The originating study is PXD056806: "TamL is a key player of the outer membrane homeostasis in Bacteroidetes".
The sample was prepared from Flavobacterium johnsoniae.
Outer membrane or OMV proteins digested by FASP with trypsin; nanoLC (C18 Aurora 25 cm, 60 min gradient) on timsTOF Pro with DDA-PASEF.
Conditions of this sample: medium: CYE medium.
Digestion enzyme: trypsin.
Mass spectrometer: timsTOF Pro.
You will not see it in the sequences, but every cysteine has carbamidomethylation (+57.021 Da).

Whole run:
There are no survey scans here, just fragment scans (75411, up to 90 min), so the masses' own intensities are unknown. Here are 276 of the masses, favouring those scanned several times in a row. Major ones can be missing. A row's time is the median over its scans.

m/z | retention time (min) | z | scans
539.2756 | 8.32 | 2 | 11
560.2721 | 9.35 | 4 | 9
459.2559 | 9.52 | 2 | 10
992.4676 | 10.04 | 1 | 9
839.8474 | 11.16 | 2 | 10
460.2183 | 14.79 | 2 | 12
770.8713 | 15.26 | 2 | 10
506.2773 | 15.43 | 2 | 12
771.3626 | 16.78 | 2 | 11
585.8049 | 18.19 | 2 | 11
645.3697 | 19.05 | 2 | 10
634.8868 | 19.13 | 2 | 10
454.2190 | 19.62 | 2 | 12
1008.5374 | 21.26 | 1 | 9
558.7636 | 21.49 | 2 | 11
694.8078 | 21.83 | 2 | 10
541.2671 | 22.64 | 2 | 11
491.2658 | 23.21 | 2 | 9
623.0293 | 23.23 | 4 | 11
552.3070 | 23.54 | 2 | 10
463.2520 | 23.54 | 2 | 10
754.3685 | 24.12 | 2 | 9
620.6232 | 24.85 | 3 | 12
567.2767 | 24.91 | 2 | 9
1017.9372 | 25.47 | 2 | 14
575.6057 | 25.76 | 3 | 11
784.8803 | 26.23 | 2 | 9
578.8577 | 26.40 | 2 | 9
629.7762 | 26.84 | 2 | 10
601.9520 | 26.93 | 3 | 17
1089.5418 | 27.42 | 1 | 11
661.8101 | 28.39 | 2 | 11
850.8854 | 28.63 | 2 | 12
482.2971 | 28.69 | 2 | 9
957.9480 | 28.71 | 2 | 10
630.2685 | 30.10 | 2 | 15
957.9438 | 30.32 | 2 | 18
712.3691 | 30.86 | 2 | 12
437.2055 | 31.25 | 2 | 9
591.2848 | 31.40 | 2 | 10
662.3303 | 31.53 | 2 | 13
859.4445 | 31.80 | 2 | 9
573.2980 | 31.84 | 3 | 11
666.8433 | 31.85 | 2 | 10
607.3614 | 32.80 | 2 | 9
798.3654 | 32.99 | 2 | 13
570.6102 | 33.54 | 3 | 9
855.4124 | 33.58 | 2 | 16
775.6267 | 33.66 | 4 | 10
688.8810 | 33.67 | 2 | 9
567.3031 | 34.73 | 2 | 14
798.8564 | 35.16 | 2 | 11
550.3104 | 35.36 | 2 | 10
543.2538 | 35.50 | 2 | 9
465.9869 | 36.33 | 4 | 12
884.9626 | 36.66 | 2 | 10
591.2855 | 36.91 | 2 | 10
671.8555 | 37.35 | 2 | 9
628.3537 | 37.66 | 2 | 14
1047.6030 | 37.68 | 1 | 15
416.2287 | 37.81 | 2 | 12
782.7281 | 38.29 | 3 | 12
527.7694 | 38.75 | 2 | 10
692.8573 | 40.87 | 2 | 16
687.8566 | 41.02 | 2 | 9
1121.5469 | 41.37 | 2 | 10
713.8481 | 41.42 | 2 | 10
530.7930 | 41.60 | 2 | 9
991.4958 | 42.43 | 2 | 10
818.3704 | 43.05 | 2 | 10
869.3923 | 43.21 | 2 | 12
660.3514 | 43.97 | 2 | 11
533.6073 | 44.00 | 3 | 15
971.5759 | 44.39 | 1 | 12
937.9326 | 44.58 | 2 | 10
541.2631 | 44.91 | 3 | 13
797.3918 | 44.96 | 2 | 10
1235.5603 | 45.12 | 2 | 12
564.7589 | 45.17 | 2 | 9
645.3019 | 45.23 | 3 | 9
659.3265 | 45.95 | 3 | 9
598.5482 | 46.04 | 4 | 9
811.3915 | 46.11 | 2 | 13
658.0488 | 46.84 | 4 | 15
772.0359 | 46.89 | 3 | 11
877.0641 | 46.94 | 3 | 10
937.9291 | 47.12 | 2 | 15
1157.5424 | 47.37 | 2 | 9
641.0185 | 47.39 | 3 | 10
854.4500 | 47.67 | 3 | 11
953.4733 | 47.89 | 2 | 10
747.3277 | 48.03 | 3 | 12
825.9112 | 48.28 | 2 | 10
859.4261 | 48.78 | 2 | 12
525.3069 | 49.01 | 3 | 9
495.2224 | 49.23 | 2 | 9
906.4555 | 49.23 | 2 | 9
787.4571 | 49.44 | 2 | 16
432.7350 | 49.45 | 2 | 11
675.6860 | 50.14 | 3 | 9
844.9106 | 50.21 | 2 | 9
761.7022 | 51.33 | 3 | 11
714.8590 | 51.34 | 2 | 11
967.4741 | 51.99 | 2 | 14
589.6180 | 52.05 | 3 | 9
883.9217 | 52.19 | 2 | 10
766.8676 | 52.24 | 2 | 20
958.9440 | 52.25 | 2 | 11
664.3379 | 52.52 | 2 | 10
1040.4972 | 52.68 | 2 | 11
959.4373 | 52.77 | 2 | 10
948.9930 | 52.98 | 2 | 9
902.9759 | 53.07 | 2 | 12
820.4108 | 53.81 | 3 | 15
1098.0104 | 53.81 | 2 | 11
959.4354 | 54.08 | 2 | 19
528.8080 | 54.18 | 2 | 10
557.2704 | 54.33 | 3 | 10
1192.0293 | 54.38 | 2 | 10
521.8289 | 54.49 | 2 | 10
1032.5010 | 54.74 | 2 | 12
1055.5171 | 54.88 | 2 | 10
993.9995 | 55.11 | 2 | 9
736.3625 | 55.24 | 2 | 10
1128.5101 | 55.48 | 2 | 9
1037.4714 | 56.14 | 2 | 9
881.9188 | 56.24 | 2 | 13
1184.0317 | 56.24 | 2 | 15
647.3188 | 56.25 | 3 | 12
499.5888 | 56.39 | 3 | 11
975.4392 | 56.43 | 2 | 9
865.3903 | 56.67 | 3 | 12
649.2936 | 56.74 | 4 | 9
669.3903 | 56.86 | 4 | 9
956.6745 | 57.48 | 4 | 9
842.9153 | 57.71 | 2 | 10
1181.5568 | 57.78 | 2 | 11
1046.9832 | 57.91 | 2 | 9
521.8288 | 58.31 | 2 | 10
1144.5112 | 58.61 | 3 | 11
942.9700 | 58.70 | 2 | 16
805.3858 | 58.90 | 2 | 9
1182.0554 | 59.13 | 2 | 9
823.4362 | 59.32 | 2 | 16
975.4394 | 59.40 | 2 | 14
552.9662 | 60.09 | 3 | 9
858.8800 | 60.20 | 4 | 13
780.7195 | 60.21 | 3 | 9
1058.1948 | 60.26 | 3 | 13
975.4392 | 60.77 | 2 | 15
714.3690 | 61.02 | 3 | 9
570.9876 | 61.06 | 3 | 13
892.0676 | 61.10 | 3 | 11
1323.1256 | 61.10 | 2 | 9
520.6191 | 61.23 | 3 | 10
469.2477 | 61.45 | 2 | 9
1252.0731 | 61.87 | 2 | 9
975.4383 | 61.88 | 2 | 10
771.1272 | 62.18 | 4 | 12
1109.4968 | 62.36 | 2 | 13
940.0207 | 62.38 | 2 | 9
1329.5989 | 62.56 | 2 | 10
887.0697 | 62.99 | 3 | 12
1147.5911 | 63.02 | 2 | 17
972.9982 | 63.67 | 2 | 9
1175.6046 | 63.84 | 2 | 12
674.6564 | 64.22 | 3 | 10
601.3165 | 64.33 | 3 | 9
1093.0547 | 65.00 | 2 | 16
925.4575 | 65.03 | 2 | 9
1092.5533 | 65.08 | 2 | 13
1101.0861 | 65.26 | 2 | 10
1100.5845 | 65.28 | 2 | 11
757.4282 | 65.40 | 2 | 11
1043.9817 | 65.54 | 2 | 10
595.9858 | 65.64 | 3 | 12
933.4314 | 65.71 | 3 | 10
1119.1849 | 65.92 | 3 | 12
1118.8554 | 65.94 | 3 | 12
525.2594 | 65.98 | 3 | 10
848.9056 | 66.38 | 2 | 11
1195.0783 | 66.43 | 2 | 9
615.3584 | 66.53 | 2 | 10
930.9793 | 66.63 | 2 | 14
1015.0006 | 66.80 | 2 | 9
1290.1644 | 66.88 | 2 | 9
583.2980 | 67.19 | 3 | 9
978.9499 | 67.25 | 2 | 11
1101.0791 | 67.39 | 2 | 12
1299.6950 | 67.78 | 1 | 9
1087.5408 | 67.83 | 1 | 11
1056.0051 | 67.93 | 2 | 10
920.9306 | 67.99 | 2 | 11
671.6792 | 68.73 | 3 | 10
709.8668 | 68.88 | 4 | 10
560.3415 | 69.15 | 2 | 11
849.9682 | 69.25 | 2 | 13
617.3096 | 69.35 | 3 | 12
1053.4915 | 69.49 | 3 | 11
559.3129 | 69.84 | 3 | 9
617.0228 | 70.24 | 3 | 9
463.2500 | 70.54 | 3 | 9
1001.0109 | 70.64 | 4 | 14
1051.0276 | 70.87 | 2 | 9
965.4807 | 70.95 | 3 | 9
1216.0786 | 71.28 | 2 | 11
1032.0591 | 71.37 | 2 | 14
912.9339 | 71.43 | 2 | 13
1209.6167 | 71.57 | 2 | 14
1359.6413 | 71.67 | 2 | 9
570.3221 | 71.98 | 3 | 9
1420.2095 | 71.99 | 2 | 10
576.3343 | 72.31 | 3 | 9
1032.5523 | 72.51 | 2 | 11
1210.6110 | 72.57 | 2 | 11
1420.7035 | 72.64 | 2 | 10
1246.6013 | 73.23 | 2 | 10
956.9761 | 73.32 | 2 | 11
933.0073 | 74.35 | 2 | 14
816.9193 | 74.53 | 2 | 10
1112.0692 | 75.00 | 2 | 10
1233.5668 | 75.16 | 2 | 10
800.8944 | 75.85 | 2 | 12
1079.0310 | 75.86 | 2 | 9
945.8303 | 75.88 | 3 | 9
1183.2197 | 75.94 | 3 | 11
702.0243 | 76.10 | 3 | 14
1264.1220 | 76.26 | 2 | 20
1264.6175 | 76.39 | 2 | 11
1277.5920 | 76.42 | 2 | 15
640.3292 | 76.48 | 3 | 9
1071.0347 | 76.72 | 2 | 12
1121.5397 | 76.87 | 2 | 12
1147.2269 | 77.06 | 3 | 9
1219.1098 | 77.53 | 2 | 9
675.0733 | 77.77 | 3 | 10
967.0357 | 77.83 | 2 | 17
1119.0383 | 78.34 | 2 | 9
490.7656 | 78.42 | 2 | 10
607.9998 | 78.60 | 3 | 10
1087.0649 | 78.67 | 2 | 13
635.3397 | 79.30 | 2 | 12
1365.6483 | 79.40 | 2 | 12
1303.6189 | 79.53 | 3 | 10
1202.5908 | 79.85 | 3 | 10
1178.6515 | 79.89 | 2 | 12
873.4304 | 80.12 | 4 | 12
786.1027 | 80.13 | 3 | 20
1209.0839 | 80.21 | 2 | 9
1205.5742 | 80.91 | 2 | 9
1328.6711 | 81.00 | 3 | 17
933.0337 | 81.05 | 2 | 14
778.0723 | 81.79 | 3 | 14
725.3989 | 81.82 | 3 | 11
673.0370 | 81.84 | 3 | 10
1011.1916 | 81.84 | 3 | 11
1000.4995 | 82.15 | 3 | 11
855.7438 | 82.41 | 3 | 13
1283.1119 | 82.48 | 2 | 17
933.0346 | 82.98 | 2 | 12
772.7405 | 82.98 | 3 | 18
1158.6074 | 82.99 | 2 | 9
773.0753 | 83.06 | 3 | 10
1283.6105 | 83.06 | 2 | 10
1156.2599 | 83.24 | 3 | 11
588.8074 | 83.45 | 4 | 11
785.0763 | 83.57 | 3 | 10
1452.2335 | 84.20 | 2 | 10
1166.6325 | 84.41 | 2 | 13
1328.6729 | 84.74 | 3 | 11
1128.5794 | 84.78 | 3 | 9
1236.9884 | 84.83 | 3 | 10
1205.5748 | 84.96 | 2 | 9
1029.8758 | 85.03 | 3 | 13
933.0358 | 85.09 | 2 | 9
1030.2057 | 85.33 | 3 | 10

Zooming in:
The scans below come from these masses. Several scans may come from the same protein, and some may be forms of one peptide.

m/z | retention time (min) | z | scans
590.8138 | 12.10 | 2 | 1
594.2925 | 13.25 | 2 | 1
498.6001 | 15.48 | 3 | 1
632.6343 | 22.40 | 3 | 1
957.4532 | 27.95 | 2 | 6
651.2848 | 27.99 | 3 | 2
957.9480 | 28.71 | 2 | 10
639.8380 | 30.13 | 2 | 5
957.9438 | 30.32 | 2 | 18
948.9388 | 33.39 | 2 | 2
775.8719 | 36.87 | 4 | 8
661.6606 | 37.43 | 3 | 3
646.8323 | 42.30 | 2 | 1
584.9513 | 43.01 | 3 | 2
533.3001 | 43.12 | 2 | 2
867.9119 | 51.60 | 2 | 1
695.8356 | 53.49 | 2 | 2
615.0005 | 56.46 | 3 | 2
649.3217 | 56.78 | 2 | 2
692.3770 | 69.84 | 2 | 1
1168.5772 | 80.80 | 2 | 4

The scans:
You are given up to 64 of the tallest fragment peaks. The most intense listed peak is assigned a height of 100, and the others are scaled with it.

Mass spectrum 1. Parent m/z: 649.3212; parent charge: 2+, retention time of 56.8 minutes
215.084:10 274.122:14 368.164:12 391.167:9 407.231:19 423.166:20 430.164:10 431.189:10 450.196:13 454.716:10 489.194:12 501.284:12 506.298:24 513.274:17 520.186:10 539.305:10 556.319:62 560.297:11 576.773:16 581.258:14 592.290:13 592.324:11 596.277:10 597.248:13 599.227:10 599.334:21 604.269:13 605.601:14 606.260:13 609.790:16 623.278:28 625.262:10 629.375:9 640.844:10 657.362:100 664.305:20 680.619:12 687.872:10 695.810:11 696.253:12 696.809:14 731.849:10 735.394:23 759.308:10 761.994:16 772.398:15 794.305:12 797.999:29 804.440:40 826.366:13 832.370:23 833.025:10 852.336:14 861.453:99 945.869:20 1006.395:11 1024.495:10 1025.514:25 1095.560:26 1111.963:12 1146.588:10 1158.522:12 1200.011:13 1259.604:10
Assigned peaks: y5 = 556.319, y6 +T = 657.362, y7 +F = 804.440, y8 +G = 861.453, y10 +AY = 1095.560, b3 +AMA = 274.122, internal MAYG = 423.166
First choice: AMAYGFTGPNLR
Reliability: confident

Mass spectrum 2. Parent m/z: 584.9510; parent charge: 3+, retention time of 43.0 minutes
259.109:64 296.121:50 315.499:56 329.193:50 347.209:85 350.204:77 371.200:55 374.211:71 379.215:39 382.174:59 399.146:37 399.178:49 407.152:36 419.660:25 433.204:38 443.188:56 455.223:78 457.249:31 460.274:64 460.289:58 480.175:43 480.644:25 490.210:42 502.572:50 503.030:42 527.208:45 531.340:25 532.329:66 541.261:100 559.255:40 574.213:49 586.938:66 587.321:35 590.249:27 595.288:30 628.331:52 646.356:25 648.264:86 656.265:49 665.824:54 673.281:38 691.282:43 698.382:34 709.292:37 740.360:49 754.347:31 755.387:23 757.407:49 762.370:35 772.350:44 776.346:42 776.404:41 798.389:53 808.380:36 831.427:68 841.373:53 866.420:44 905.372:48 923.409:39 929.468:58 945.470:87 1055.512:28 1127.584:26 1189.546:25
Assigned peaks: y3 +ATR = 347.209, y4 +L = 460.289, y6 +DA = 646.356, y8 +GQ = 831.427, y9 +N = 945.470, b6 = 709.292, b7 +V = 808.380, y3-H2O = 329.193, y6-H2O = 628.331, y11-H2O = 1127.584, b5-H2O = 590.249, b6-H2O = 691.282, b8-NH3 = 905.372
First choice: ETTEFTVNGQDALATR
Reliability: probable

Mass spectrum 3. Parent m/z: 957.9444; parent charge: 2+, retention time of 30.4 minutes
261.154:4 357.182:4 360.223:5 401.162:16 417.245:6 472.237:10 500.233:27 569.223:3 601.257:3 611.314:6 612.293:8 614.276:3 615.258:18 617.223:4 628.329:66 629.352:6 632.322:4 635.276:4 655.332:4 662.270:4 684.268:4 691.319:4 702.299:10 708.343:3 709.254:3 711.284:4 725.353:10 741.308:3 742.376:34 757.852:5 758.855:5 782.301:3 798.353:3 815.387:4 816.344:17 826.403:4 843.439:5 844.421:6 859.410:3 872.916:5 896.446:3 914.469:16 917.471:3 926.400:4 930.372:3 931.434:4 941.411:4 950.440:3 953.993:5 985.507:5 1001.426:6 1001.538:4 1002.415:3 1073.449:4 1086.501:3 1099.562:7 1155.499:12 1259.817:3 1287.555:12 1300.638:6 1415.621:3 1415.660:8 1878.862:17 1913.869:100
Assigned peaks: y2 +NK = 261.154, y3 +V = 360.223, y4 +G = 417.245, y7 +NPN = 742.376, y8 +T = 843.439, y9 +A = 914.469, y10 +A = 985.507, y11 +N = 1099.562, y13 +SN = 1300.638, y14 +N[Deamidated] = 1415.660, y14++ = 708.343, y15++ +V = 757.852, y16++ +D = 815.387, b4 = 401.162, b5 +V = 500.233, b6 +N[Deamidated] = 615.258, b7 +S = 702.299, b8 +N = 816.344, b9 +N = 930.372, b10 +A = 1001.426, b13 +ATN = 1287.555, y6-NH3 = 611.314, y7-NH3 = 725.353, y8-NH3 = 826.403, y9-H2O = 896.446, b12-H2O = 1155.499, a5 = 472.237
First choice: DGLDVN[Deamidated]SNNAATNPNGVNK
Reliability: probable

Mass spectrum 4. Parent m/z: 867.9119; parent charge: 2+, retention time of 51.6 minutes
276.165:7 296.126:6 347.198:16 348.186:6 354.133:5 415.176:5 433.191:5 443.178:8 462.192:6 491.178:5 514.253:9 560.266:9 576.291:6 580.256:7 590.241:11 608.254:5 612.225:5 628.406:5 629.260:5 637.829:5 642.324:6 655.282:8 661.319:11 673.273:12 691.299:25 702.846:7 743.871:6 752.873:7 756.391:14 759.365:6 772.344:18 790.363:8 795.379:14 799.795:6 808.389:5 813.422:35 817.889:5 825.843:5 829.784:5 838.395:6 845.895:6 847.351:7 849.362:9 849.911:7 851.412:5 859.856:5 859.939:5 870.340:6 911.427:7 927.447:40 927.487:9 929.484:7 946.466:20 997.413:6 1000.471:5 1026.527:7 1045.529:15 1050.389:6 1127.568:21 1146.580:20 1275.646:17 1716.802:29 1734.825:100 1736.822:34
Assigned peaks: y2 +TR = 276.165, y3 +A = 347.198, y7 = 756.391, y8 +G = 813.422, y9 +N = 927.447, y10 +V = 1026.527, y11 +T = 1127.568, y12++ +F = 637.829, y14++ +TE = 752.873, b5 = 608.254, y14-H2O++ = 743.871, b4-H2O = 443.178, b5-H2O = 590.241, b6-H2O = 691.299, b7-H2O = 790.363, a5 = 580.256, parent = 1734.825
First choice: ETTEFTVNGQD[Dehydrated]ALATR
Reliability: likely

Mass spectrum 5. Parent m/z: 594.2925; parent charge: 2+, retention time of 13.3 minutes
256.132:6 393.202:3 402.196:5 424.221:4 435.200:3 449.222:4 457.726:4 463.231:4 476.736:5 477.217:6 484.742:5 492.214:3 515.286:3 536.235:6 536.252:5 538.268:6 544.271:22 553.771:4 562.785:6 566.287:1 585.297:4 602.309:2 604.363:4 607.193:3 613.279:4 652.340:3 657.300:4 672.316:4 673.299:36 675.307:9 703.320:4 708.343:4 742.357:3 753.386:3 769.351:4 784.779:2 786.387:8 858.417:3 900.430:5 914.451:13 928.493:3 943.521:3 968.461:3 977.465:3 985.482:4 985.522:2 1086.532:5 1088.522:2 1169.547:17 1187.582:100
Assigned peaks: y3 +N[Ammonia-loss]YR = 435.200, y4 +T = 536.252, y5 +H = 673.299, y6 +I = 786.387, y7 +Q = 914.451, y7++ = 457.726, y8 +A = 985.482, y9 +T = 1086.532, b4 = 402.196, b5 +I = 515.286, b6 +H = 652.340, b7 +T = 753.386, y6-NH3 = 769.351, y7-NH3++ = 449.222, y8-NH3 = 968.461, b3-H2O = 256.132, parent-H2O++ = 585.297, parent = 1187.582
First choice: TTAQIHTN[Ammonia-loss]YR
Reliability: likely

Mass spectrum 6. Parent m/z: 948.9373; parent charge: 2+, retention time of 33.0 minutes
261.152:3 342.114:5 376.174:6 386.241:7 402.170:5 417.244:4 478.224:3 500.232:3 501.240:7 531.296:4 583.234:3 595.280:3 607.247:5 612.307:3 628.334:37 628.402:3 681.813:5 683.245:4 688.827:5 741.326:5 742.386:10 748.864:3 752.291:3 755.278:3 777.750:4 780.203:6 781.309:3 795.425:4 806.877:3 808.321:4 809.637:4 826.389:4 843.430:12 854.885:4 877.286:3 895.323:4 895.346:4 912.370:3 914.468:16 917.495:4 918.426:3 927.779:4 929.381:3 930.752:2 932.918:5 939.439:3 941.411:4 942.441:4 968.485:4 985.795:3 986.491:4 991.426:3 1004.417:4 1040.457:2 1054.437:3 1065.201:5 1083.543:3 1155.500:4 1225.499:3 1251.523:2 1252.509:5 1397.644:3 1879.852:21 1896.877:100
Assigned peaks: y2 +NK = 261.152, y4 +GV = 417.244, y5 +N = 531.296, y6 +P = 628.334, y7 +N = 742.386, y8 +T = 843.430, y9 +A = 914.468, y14 = 1397.644, y15++ +V = 748.864, b5 = 500.232, b9 = 912.370, b11 +AA = 1054.437, b12 +T = 1155.500, y8-NH3 = 826.389, y10-NH3 = 968.485, b8-NH3 = 781.309, b9-NH3 = 895.346, b13-H2O = 1251.523, b13-NH3 = 1252.509, parent = 1896.877
First choice: DGLDVNSN[Ammonia-loss]NAATNPNGVNK
Reliability: unlikely
Could also be: DGLDVN[Ammonia-loss]SNNAATNPNGVNK [unlikely]; DGLDVNSNN[Ammonia-loss]AATNPNGVNK [unlikely]
Same sequence; the site is what is uncertain.

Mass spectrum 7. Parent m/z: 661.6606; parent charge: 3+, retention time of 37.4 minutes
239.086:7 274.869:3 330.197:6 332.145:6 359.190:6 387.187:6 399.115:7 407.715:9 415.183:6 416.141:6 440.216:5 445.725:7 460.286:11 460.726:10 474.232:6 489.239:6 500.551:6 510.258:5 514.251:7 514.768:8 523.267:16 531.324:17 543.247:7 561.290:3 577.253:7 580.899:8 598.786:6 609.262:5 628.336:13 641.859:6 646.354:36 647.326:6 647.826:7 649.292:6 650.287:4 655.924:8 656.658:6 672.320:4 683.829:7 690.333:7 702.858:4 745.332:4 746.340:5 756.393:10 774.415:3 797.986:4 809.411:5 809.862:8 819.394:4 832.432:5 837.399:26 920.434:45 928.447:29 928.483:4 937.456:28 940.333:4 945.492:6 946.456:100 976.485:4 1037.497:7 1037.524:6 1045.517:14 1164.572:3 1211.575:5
Assigned peaks: y4 = 460.286, y5 +A = 531.324, y6 +D = 646.354, y7 +Q = 774.415, y9 +N[Deamidated]G = 946.456, y10 +V = 1045.517, y10++ = 523.267, y12++ +FT = 647.326, b3 +TKE = 359.190, b5 +TT = 561.290, b6 +E = 690.333, b7 +F = 837.399, b9 +TV = 1037.524, y6-H2O = 628.336, y7-H2O = 756.393, y9-H2O = 928.447, b6-H2O = 672.320, b7-H2O = 819.394, b8-H2O = 920.434, b8-H2O++ = 460.726, b9-H2O++ = 510.258, internal ETT = 332.145, internal N[Deamidated]GQD = 416.141, y12++ isotope = 647.826
First choice: TKETTEFTVN[Deamidated]GQDALATR
Reliability: confident

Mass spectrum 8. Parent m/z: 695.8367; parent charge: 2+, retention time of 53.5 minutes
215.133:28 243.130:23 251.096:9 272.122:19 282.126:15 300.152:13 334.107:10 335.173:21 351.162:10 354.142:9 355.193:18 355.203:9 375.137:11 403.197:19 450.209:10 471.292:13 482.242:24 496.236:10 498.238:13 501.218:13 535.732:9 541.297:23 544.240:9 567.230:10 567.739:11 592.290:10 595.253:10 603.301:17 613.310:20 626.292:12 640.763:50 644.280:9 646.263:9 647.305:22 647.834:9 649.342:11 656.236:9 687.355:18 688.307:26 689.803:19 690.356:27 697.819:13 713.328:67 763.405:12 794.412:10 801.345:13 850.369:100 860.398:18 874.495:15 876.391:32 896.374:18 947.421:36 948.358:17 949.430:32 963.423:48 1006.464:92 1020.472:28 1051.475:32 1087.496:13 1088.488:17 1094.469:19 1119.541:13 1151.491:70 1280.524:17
Assigned peaks: y7 = 850.369, y8 +V = 949.430, y9 +G = 1006.464, y10 +L = 1119.541, b3 +AAE = 272.122, b6 +LGV = 541.297, internal ELG = 300.152
First choice: AAELGVDMNDISR
Reliability: probable

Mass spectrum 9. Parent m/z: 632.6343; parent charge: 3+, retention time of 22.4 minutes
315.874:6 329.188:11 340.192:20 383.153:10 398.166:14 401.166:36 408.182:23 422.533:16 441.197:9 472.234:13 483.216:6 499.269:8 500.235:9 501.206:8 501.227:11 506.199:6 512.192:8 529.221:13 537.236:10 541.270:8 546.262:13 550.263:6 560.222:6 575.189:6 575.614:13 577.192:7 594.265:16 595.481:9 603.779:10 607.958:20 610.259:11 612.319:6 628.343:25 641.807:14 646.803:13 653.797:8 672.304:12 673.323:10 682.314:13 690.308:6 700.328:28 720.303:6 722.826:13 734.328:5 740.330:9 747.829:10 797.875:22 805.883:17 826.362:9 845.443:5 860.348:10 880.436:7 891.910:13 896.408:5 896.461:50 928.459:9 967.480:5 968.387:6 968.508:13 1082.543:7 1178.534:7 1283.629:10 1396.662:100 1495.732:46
Assigned peaks: y6 = 628.343, y9 +AT[Dehydrated]N = 896.461, y10 +A = 967.480, y11++ +N = 541.270, y13++ +SN = 641.807, y14 +N = 1396.662, y15 +V = 1495.732, y16++ +D = 805.883, b4 = 401.166, b5 +V = 500.235, y12-NH3 = 1178.534, y14-NH3++ = 690.308, b4-H2O = 383.153
First choice: DGLDVNSNNAAT[Dehydrated]NPNGVNK
Reliability: possible

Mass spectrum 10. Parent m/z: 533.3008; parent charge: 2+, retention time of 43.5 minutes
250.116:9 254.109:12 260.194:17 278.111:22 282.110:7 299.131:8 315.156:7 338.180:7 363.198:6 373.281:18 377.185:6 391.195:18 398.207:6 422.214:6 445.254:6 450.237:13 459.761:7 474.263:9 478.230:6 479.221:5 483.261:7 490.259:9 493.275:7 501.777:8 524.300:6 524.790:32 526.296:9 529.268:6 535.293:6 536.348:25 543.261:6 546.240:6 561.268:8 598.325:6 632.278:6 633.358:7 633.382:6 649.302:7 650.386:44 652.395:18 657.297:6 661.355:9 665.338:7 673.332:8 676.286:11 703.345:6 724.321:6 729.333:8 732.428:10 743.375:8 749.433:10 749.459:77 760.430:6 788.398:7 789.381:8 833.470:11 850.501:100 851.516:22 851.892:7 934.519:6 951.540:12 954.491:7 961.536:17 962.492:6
Assigned peaks: no assignments
First choice: no confident match

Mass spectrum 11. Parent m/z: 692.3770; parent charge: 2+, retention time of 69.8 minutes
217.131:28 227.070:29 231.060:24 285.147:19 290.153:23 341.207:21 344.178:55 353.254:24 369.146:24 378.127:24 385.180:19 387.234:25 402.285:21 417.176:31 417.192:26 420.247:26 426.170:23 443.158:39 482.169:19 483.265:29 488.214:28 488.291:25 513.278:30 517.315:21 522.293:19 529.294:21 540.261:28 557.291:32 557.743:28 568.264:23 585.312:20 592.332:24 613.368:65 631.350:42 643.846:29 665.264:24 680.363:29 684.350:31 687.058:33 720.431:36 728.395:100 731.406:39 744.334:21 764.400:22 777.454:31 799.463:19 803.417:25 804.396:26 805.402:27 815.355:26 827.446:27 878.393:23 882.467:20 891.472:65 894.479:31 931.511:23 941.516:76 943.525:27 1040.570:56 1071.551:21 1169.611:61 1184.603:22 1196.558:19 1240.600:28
Assigned peaks: y5 = 613.368, y6 +D = 728.395, y8 +NV = 941.516, y9 +V = 1040.570, y10 +E = 1169.611, y10++ = 585.312, b3 +TIE = 344.178, b5 +VN = 557.291, b5-NH3 = 540.261, a5 = 529.294
First choice: TIEVNVDPDLLR
Reliability: confident

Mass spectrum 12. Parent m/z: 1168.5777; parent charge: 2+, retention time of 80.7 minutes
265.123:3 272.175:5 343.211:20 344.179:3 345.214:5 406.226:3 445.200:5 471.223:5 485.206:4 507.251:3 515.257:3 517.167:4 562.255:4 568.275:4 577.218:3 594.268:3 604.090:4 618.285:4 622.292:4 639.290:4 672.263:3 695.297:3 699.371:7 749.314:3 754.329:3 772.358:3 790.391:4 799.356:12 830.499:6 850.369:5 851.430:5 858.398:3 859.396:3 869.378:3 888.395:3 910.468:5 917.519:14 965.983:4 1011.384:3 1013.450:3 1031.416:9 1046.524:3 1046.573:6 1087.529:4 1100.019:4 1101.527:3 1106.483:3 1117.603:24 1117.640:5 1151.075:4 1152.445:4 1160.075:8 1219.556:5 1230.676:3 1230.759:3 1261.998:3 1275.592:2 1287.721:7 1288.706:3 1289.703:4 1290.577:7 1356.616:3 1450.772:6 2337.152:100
Assigned peaks: y2 +PR = 272.175, y3 +A = 343.211, y7 = 830.499, y8 +S = 917.519, y9 +E = 1046.573, y10 +A = 1117.603, y11 +I = 1230.676, y12 +G = 1287.721, y13 +Y = 1450.772, y17++ = 965.983, b4 = 507.251, b6 +EY = 799.356, b9 +SYG = 1106.483, b10 +I = 1219.556, b11 +A = 1290.577, b5-H2O = 618.285, b8-H2O = 1031.416, a2 = 265.123, parent-NH3++ = 1160.075
First choice: EYITEYSYGIAESFNLIAPR
Reliability: confident

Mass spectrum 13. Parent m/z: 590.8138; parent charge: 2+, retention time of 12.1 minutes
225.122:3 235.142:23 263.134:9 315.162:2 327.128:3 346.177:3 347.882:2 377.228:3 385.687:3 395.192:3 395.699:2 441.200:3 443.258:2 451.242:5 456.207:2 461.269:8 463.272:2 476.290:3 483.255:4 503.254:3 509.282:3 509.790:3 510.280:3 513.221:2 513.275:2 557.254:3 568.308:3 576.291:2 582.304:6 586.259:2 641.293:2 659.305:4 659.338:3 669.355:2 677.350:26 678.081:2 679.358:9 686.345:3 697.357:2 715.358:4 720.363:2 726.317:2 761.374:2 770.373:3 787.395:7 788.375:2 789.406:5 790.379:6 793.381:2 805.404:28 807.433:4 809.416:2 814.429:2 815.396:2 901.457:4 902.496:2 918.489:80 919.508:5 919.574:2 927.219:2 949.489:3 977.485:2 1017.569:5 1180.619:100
Assigned peaks: y4 = 461.269, y5 +D = 576.291, y6 +T = 677.350, y7 +Q = 805.404, y8 +I = 918.489, y9 +V = 1017.569, y9++ = 509.282, b6 = 720.363, b8 +KE = 977.485, y3-H2O = 315.162, y4-H2O = 443.258, y6-H2O = 659.338, y7-H2O = 787.395, y7-NH3 = 788.375, y8-NH3 = 901.457, y8-NH3++ = 451.242, a2 = 235.142, parent-NH3++ = 582.304, parent = 1180.619
First choice: YVIQTDKEGK
Reliability: confident

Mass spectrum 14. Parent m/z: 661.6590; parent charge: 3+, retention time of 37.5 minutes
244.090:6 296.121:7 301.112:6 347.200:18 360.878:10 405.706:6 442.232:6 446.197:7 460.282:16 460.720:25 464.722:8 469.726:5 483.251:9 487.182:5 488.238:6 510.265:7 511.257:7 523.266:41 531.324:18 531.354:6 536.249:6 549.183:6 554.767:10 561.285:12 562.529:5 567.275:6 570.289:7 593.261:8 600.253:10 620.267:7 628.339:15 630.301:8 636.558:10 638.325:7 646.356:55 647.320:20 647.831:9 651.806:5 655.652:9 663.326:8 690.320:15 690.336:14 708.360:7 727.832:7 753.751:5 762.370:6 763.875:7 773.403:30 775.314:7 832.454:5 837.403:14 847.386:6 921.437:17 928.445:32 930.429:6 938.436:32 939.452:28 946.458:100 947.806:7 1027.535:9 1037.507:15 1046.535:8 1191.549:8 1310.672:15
Same precursor as scan 7 and at about the same time. Recurring here: that scan's b7, b9, y4, y5, y6, y9, y10++ and y12++.
Assigned peaks: y3 +ATR = 347.200, y4 +L = 460.282, y5 +A = 531.324, y6 +D = 646.356, y9 +N[Deamidated]GQ = 946.458, y10++ +V = 523.266, y12++ +FT = 647.320, y14++ +TE = 762.370, b5 = 561.285, b6 +E = 690.336, b7 +F = 837.403, b8 +T = 938.436, b8++ = 469.726, b9 +V = 1037.507, y6-H2O = 628.339, y9-H2O = 928.445, y9-H2O++ = 464.722, y10-H2O = 1027.535, y12-H2O++ = 638.325, b4-H2O = 442.232, b8-NH3 = 921.437, b8-H2O++ = 460.720, b9-H2O++ = 510.265, b11-H2O = 1191.549, parent-H2O+++ = 655.652, internal QD = 244.090, internal N[Deamidated]GQ = 301.112
First choice: TKETTEFTVN[Deamidated]GQDALATR
Reliability: probable
Could also be: TKETTEFTVNGQ[Deamidated]DALATR [unlikely]
Same sequence; the site is what is uncertain.

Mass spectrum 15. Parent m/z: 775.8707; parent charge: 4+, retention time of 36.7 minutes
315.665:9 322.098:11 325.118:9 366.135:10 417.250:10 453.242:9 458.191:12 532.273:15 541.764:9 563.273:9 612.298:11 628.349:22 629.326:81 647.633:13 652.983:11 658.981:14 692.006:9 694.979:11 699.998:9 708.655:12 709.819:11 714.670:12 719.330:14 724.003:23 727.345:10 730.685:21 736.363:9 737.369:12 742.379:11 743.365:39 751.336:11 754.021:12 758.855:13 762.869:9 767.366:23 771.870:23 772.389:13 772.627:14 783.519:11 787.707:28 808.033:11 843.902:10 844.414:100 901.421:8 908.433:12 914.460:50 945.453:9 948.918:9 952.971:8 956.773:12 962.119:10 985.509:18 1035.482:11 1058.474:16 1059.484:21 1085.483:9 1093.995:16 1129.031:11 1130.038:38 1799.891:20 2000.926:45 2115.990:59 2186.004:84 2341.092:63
Assigned peaks: y4 = 417.250, y5 +N[Deamidated] = 532.273, y6 +P = 629.326, y7 +N = 743.365, y8 +T = 844.414, b13++ = 736.363, b16 +DVN = 1799.891, b18 +SN = 2000.926, b20 +NA = 2186.004, b21++ +A = 1129.031, y6-NH3 = 612.298, y11-H2O++ = 541.764, b22-NH3 = 2341.092
First choice: TTAQIHTNYRDGLDVNSNNAATNPN[Deamidated]GVNK
Reliability: possible
Could also be: TTAQIHTNYRDGLDVNSNNAATNPNGVN[Deamidated]K [unlikely]; TTAQ[Deamidated]IHTNYRDGLDVNSNNAATNPNGVNK [unlikely]
Same sequence; the site is what is uncertain.

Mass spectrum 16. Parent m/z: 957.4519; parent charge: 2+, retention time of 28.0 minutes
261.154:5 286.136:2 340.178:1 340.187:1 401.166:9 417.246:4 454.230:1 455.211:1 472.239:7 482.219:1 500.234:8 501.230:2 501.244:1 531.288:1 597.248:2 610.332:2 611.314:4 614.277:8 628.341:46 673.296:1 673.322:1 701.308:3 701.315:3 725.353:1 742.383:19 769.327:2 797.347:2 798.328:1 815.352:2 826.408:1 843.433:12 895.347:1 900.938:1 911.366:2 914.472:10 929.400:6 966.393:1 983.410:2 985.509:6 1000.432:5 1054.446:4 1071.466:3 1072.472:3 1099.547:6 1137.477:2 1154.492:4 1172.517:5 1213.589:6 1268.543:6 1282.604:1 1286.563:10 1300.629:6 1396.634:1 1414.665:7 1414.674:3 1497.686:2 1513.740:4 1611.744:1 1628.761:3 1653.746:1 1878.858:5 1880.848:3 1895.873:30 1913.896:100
Relative to scan 3, the neutral mass is about 0.98 Da lighter. Recurring here: that scan's y2, y4, y7, y8, y9, y10, y11 and y13. Shifted by that mass: that scan's b6 to 614.277, b7 to 701.308, b8 to 815.352, b9 to 929.400, b10 to 1000.432.
Assigned peaks: y2 +NK = 261.154, y4 +GV = 417.246, y5 +N = 531.288, y6 +P = 628.341, y7 +N = 742.383, y8 +T = 843.433, y9 +A = 914.472, y10 +A = 985.509, y11 +N = 1099.547, y12 +N = 1213.589, y13 +S = 1300.629, y14 +N = 1414.665, y15 +V = 1513.740, y16 +D = 1628.761, b3 +DGL = 286.136, b4 +D = 401.166, b5 +V = 500.234, b6 +N = 614.277, b7 +S = 701.308, b8 +N = 815.352, b9 +N = 929.400, b10 +A = 1000.432, b11 +A = 1071.466, b12 +T = 1172.517, b13 +N = 1286.563, b17 = 1653.746, y6-NH3 = 611.314, y7-NH3 = 725.353, y8-NH3 = 826.408, y13-H2O = 1282.604, y16-NH3 = 1611.744, b5-H2O = 482.219, b6-NH3 = 597.248, b8-H2O = 797.347, b8-NH3 = 798.328, b10-NH3 = 983.410, b11-NH3 = 1054.446, b13-H2O = 1268.543, a5 = 472.239, parent = 1913.896, b11 isotope = 1072.472
First choice: DGLDVNSNNAATNPNGVNK
Reliability: confident

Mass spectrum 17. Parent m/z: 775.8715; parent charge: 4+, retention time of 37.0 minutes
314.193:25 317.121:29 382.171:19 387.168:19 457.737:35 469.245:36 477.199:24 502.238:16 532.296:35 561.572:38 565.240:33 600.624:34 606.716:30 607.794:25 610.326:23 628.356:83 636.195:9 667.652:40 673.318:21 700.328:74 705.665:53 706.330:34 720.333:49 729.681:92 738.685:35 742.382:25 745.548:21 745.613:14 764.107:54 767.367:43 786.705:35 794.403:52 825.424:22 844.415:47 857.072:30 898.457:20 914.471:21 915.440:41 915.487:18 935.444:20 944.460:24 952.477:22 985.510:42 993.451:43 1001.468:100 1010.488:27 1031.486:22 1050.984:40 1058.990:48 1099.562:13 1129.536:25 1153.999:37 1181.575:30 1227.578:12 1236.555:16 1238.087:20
Assigned peaks: y6 = 628.356, y7 +N = 742.382, y9 +AT = 914.471, y9++ = 457.737, y10 +A = 985.510, y11 +N = 1099.562, b9 = 1031.486, b17++ = 944.460, b18++ +N = 1001.468, b20+++ +NA = 729.681, b21++ +A = 1129.536, y8-H2O = 825.424, b17-H2O++ = 935.444
First choice: TTAQIHTN[Deamidated]YRDGLDVNSNNAATNPNGVNK
Reliability: possible
Could also be: TTAQ[Deamidated]IHTNYRDGLDVNSNNAATNPNGVNK [unlikely]; TTAQIHTNYRDGLDVN[Deamidated]SNNAATNPNGVNK [unlikely]; TTAQIHTNYRDGLDVNSN[Deamidated]NAATNPNGVNK [unlikely]
Same sequence; the site is what is uncertain.

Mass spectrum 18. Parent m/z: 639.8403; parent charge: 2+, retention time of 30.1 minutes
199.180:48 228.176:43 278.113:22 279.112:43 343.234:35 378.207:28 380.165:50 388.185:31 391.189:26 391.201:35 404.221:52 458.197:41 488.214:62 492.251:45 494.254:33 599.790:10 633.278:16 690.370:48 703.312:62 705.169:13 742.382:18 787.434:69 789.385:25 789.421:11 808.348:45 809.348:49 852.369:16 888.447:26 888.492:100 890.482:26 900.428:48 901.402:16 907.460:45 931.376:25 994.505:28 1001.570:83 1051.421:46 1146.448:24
Assigned peaks: y6 = 690.370, y7 +P = 787.434, y8 +T = 888.492, y9 +I = 1001.570, b2 +NY = 278.113, b3 +I = 391.201, b4 +T = 492.251, y3-H2O = 343.234, b8-H2O = 900.428, b8-NH3 = 901.402, internal YIT = 378.207
First choice: NYITPTNNTIK
Reliability: probable

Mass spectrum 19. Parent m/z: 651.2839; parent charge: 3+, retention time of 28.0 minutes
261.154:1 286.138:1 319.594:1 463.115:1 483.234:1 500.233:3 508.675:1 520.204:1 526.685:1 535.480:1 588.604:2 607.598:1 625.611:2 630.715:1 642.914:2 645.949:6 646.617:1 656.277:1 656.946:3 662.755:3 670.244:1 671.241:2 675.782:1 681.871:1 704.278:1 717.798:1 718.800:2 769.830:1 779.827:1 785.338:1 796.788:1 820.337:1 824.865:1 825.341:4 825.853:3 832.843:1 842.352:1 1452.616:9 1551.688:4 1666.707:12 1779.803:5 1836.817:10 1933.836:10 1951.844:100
Assigned peaks: no assignments
First choice: no peptide assigned

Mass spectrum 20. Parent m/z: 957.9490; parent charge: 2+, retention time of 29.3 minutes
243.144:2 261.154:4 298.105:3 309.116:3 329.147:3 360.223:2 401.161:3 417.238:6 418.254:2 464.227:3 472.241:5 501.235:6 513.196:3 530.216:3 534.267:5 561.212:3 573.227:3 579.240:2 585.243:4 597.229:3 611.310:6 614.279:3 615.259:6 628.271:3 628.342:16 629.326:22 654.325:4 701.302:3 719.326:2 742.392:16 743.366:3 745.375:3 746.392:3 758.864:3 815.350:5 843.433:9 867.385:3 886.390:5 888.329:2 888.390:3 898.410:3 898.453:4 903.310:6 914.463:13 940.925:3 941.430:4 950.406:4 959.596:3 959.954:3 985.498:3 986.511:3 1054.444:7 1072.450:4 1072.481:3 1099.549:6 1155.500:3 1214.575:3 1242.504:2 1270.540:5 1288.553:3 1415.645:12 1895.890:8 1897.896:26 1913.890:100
The same precursor as scan 3. A modification may sit on another residue here, which would move the fragments between the two sites. The peaks in common include that scan's y3, y4, y7, y8, y9, y10, y11 and y14.
Assigned peaks: y2 +NK = 261.154, y3 +V = 360.223, y4 +G = 417.238, y6 +PN = 628.342, y7 +N = 742.392, y8 +T = 843.433, y9 +A = 914.463, y10 +A = 985.498, y11 +N = 1099.549, y12 +N[Deamidated] = 1214.575, y14 +NS = 1415.645, b4 = 401.161, b6 +VN = 614.279, b7 +S = 701.302, b11 = 1072.450, y2-H2O = 243.144, y6-NH3 = 611.310, b11-H2O = 1054.444, b12-H2O = 1155.500, b13-NH3 = 1270.540
First choice: DGLDVNSN[Deamidated]NAATNPNGVNK
Reliability: probable
Could also be: DGLDVNSNN[Deamidated]AATNPNGVNK [unlikely]
Same sequence; the site is what is uncertain.

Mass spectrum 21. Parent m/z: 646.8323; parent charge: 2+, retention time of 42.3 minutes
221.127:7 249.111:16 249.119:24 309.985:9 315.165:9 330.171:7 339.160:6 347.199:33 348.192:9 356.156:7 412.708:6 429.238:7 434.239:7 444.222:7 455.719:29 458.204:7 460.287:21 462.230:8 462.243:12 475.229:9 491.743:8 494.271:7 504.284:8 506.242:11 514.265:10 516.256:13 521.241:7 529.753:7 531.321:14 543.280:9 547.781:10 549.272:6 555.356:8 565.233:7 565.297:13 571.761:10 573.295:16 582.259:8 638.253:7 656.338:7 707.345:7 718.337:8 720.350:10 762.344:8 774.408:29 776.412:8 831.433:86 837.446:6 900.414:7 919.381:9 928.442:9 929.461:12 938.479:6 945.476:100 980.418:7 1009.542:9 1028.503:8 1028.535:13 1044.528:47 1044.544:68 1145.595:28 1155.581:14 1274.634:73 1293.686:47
Relative to scan 2, this peptide measures about 460.18 Da lighter. Shared peaks include that scan's y3, y4, y8 and y9. Moved by the same mass: that scan's b7 to 348.192 (b3 here).
Assigned peaks: y3 +ATR = 347.199, y4 +L = 460.287, y5 +A = 531.321, y7 +QD = 774.408, y8 +G = 831.433, y9 +N = 945.476, y10 +V = 1044.544, y11 +T = 1145.595, y11++ = 573.295, b2 +FT = 249.119, b3 +V = 348.192, b4 +N = 462.230, b7 +GQD = 762.344, y3-NH3 = 330.171, y6-NH3++ = 315.165, y10-NH3++ = 514.265, b4-H2O = 444.222, b9-H2O = 928.442, a2 = 221.127, a4 = 434.239
First choice: FTVNGQDALATR
Reliability: confident

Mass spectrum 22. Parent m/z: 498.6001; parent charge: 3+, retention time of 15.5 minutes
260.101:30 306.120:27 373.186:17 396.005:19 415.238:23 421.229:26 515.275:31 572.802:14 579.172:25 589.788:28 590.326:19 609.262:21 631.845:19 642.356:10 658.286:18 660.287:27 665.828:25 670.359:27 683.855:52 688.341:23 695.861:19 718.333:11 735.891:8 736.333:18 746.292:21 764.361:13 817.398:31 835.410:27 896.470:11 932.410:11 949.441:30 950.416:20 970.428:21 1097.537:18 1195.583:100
Assigned peaks: y6 = 736.333, y7 +V = 835.410, y8 +N = 949.441, y10 +VF = 1195.583, y6-H2O = 718.333, y7-H2O = 817.398, y8-NH3 = 932.410, y10-NH3++ = 589.788, b6-NH3 = 642.356, b10-NH3++ = 572.802, b12-NH3++ = 665.828
First choice: KVAVFNVHEHEGK
Reliability: probable

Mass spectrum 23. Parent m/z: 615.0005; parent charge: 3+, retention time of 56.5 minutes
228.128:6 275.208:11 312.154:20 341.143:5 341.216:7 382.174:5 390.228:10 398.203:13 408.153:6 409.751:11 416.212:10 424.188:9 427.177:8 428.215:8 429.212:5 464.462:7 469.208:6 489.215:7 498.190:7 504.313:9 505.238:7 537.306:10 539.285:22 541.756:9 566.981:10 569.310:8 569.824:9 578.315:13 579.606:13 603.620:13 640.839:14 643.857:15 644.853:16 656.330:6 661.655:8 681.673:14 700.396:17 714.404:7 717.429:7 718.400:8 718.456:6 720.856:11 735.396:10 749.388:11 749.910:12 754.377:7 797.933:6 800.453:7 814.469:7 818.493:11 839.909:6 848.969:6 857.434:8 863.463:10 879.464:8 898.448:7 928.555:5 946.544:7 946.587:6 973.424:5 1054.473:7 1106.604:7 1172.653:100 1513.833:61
Assigned peaks: y2 +KK = 275.208, y3 +D = 390.228, y7 = 818.493, y7++ = 409.751, y8 +Q = 946.544, y10 +PE = 1172.653, y11++ +N = 643.857, y12++ +L = 700.396, y13 +N = 1513.833, y8-H2O = 928.555, y10-NH3++ = 578.315, y15-NH3++ = 848.969, b3-H2O = 312.154, b4-NH3 = 427.177, b5-H2O = 539.285, internal LNL = 341.216, internal NPEQ = 469.208
First choice: ESLNLNPEQTTLLDKK
Reliability: confident

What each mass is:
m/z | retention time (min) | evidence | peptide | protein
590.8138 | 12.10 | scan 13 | YVIQTDKEGK | Membrane protein YfhO (A5FH64)
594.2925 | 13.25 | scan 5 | TTAQIHTN[Ammonia-loss]YR (uncertain) | Outer membrane protein beta-barrel domain-containing protein (A5FKD0), if the peptide is right
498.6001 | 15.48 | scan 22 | KVAVFNVHEHEGK | Membrane protein YfhO (A5FH64)
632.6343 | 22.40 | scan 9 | DGLDVNSNNAAT[Dehydrated]NPNGVNK (only a guess) | Outer membrane protein beta-barrel domain-containing protein (A5FKD0), if the peptide is right
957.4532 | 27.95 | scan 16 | DGLDVNSNNAATNPNGVNK | Outer membrane protein beta-barrel domain-containing protein (A5FKD0)
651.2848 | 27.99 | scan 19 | unknown | -
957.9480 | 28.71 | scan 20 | DGLDVNSN[Deamidated]NAATNPNGVNK (site uncertain) | Outer membrane protein beta-barrel domain-containing protein (A5FKD0)
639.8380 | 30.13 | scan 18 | NYITPTNNTIK | Acriflavin resistance protein (A5FBY4)
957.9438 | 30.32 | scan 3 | DGLDVN[Deamidated]SNNAATNPNGVNK | Outer membrane protein beta-barrel domain-containing protein (A5FKD0)
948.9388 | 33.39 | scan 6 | DGLDVNSN[Ammonia-loss]NAATNPNGVNK (only a guess) | Outer membrane protein beta-barrel domain-containing protein (A5FKD0), if the peptide is right
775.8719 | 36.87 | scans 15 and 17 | TTAQIHTNYRDGLDVNSNNAATNPN[Deamidated]GVNK (only a guess) | Outer membrane protein beta-barrel domain-containing protein (A5FKD0), if the peptide is right
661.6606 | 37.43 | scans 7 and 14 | TKETTEFTVN[Deamidated]GQDALATR | Outer membrane protein beta-barrel domain-containing protein (A5FKD0)
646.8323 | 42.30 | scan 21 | FTVNGQDALATR | Outer membrane protein beta-barrel domain-containing protein (A5FKD0)
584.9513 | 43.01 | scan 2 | ETTEFTVNGQDALATR | Outer membrane protein beta-barrel domain-containing protein (A5FKD0)
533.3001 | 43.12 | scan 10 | unknown | -
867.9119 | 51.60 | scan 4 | ETTEFTVNGQD[Dehydrated]ALATR (uncertain) | Outer membrane protein beta-barrel domain-containing protein (A5FKD0), if the peptide is right
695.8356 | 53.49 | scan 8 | AAELGVDMNDISR | Acriflavin resistance protein (A5FBY4)
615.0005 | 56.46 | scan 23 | ESLNLNPEQTTLLDKK | Peptidase family M3 Oligopeptidase A (A5FMU9)
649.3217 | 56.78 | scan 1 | AMAYGFTGPNLR | nuoD
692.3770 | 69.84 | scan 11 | TIEVNVDPDLLR | Acriflavin resistance protein (A5FBY4)
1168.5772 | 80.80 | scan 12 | EYITEYSYGIAESFNLIAPR | Membrane protein YfhO (A5FH64)

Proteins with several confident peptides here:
- Scans 2, 3, 7, 14, 16, 17, 20 and 21: 5 peptides of Outer membrane protein beta-barrel domain-containing protein (Fjoh_1311, A5FKD0). These scans cover residues 236-282 of its 308 residues. Scans 4, 5, 6, 9 and 15 may belong here too.
- Scans 8, 11 and 18: 3 peptides of Acriflavin resistance protein (Fjoh_4285, A5FBY4). These scans cover residues 183-194, 225-235 and 765-777 of its 1095 residues.
- Scans 12, 13 and 22: 3 peptides of Membrane protein YfhO (Fjoh_2424, A5FH64). These scans cover residues 275-294, 630-639 and 678-690 of its 812 residues.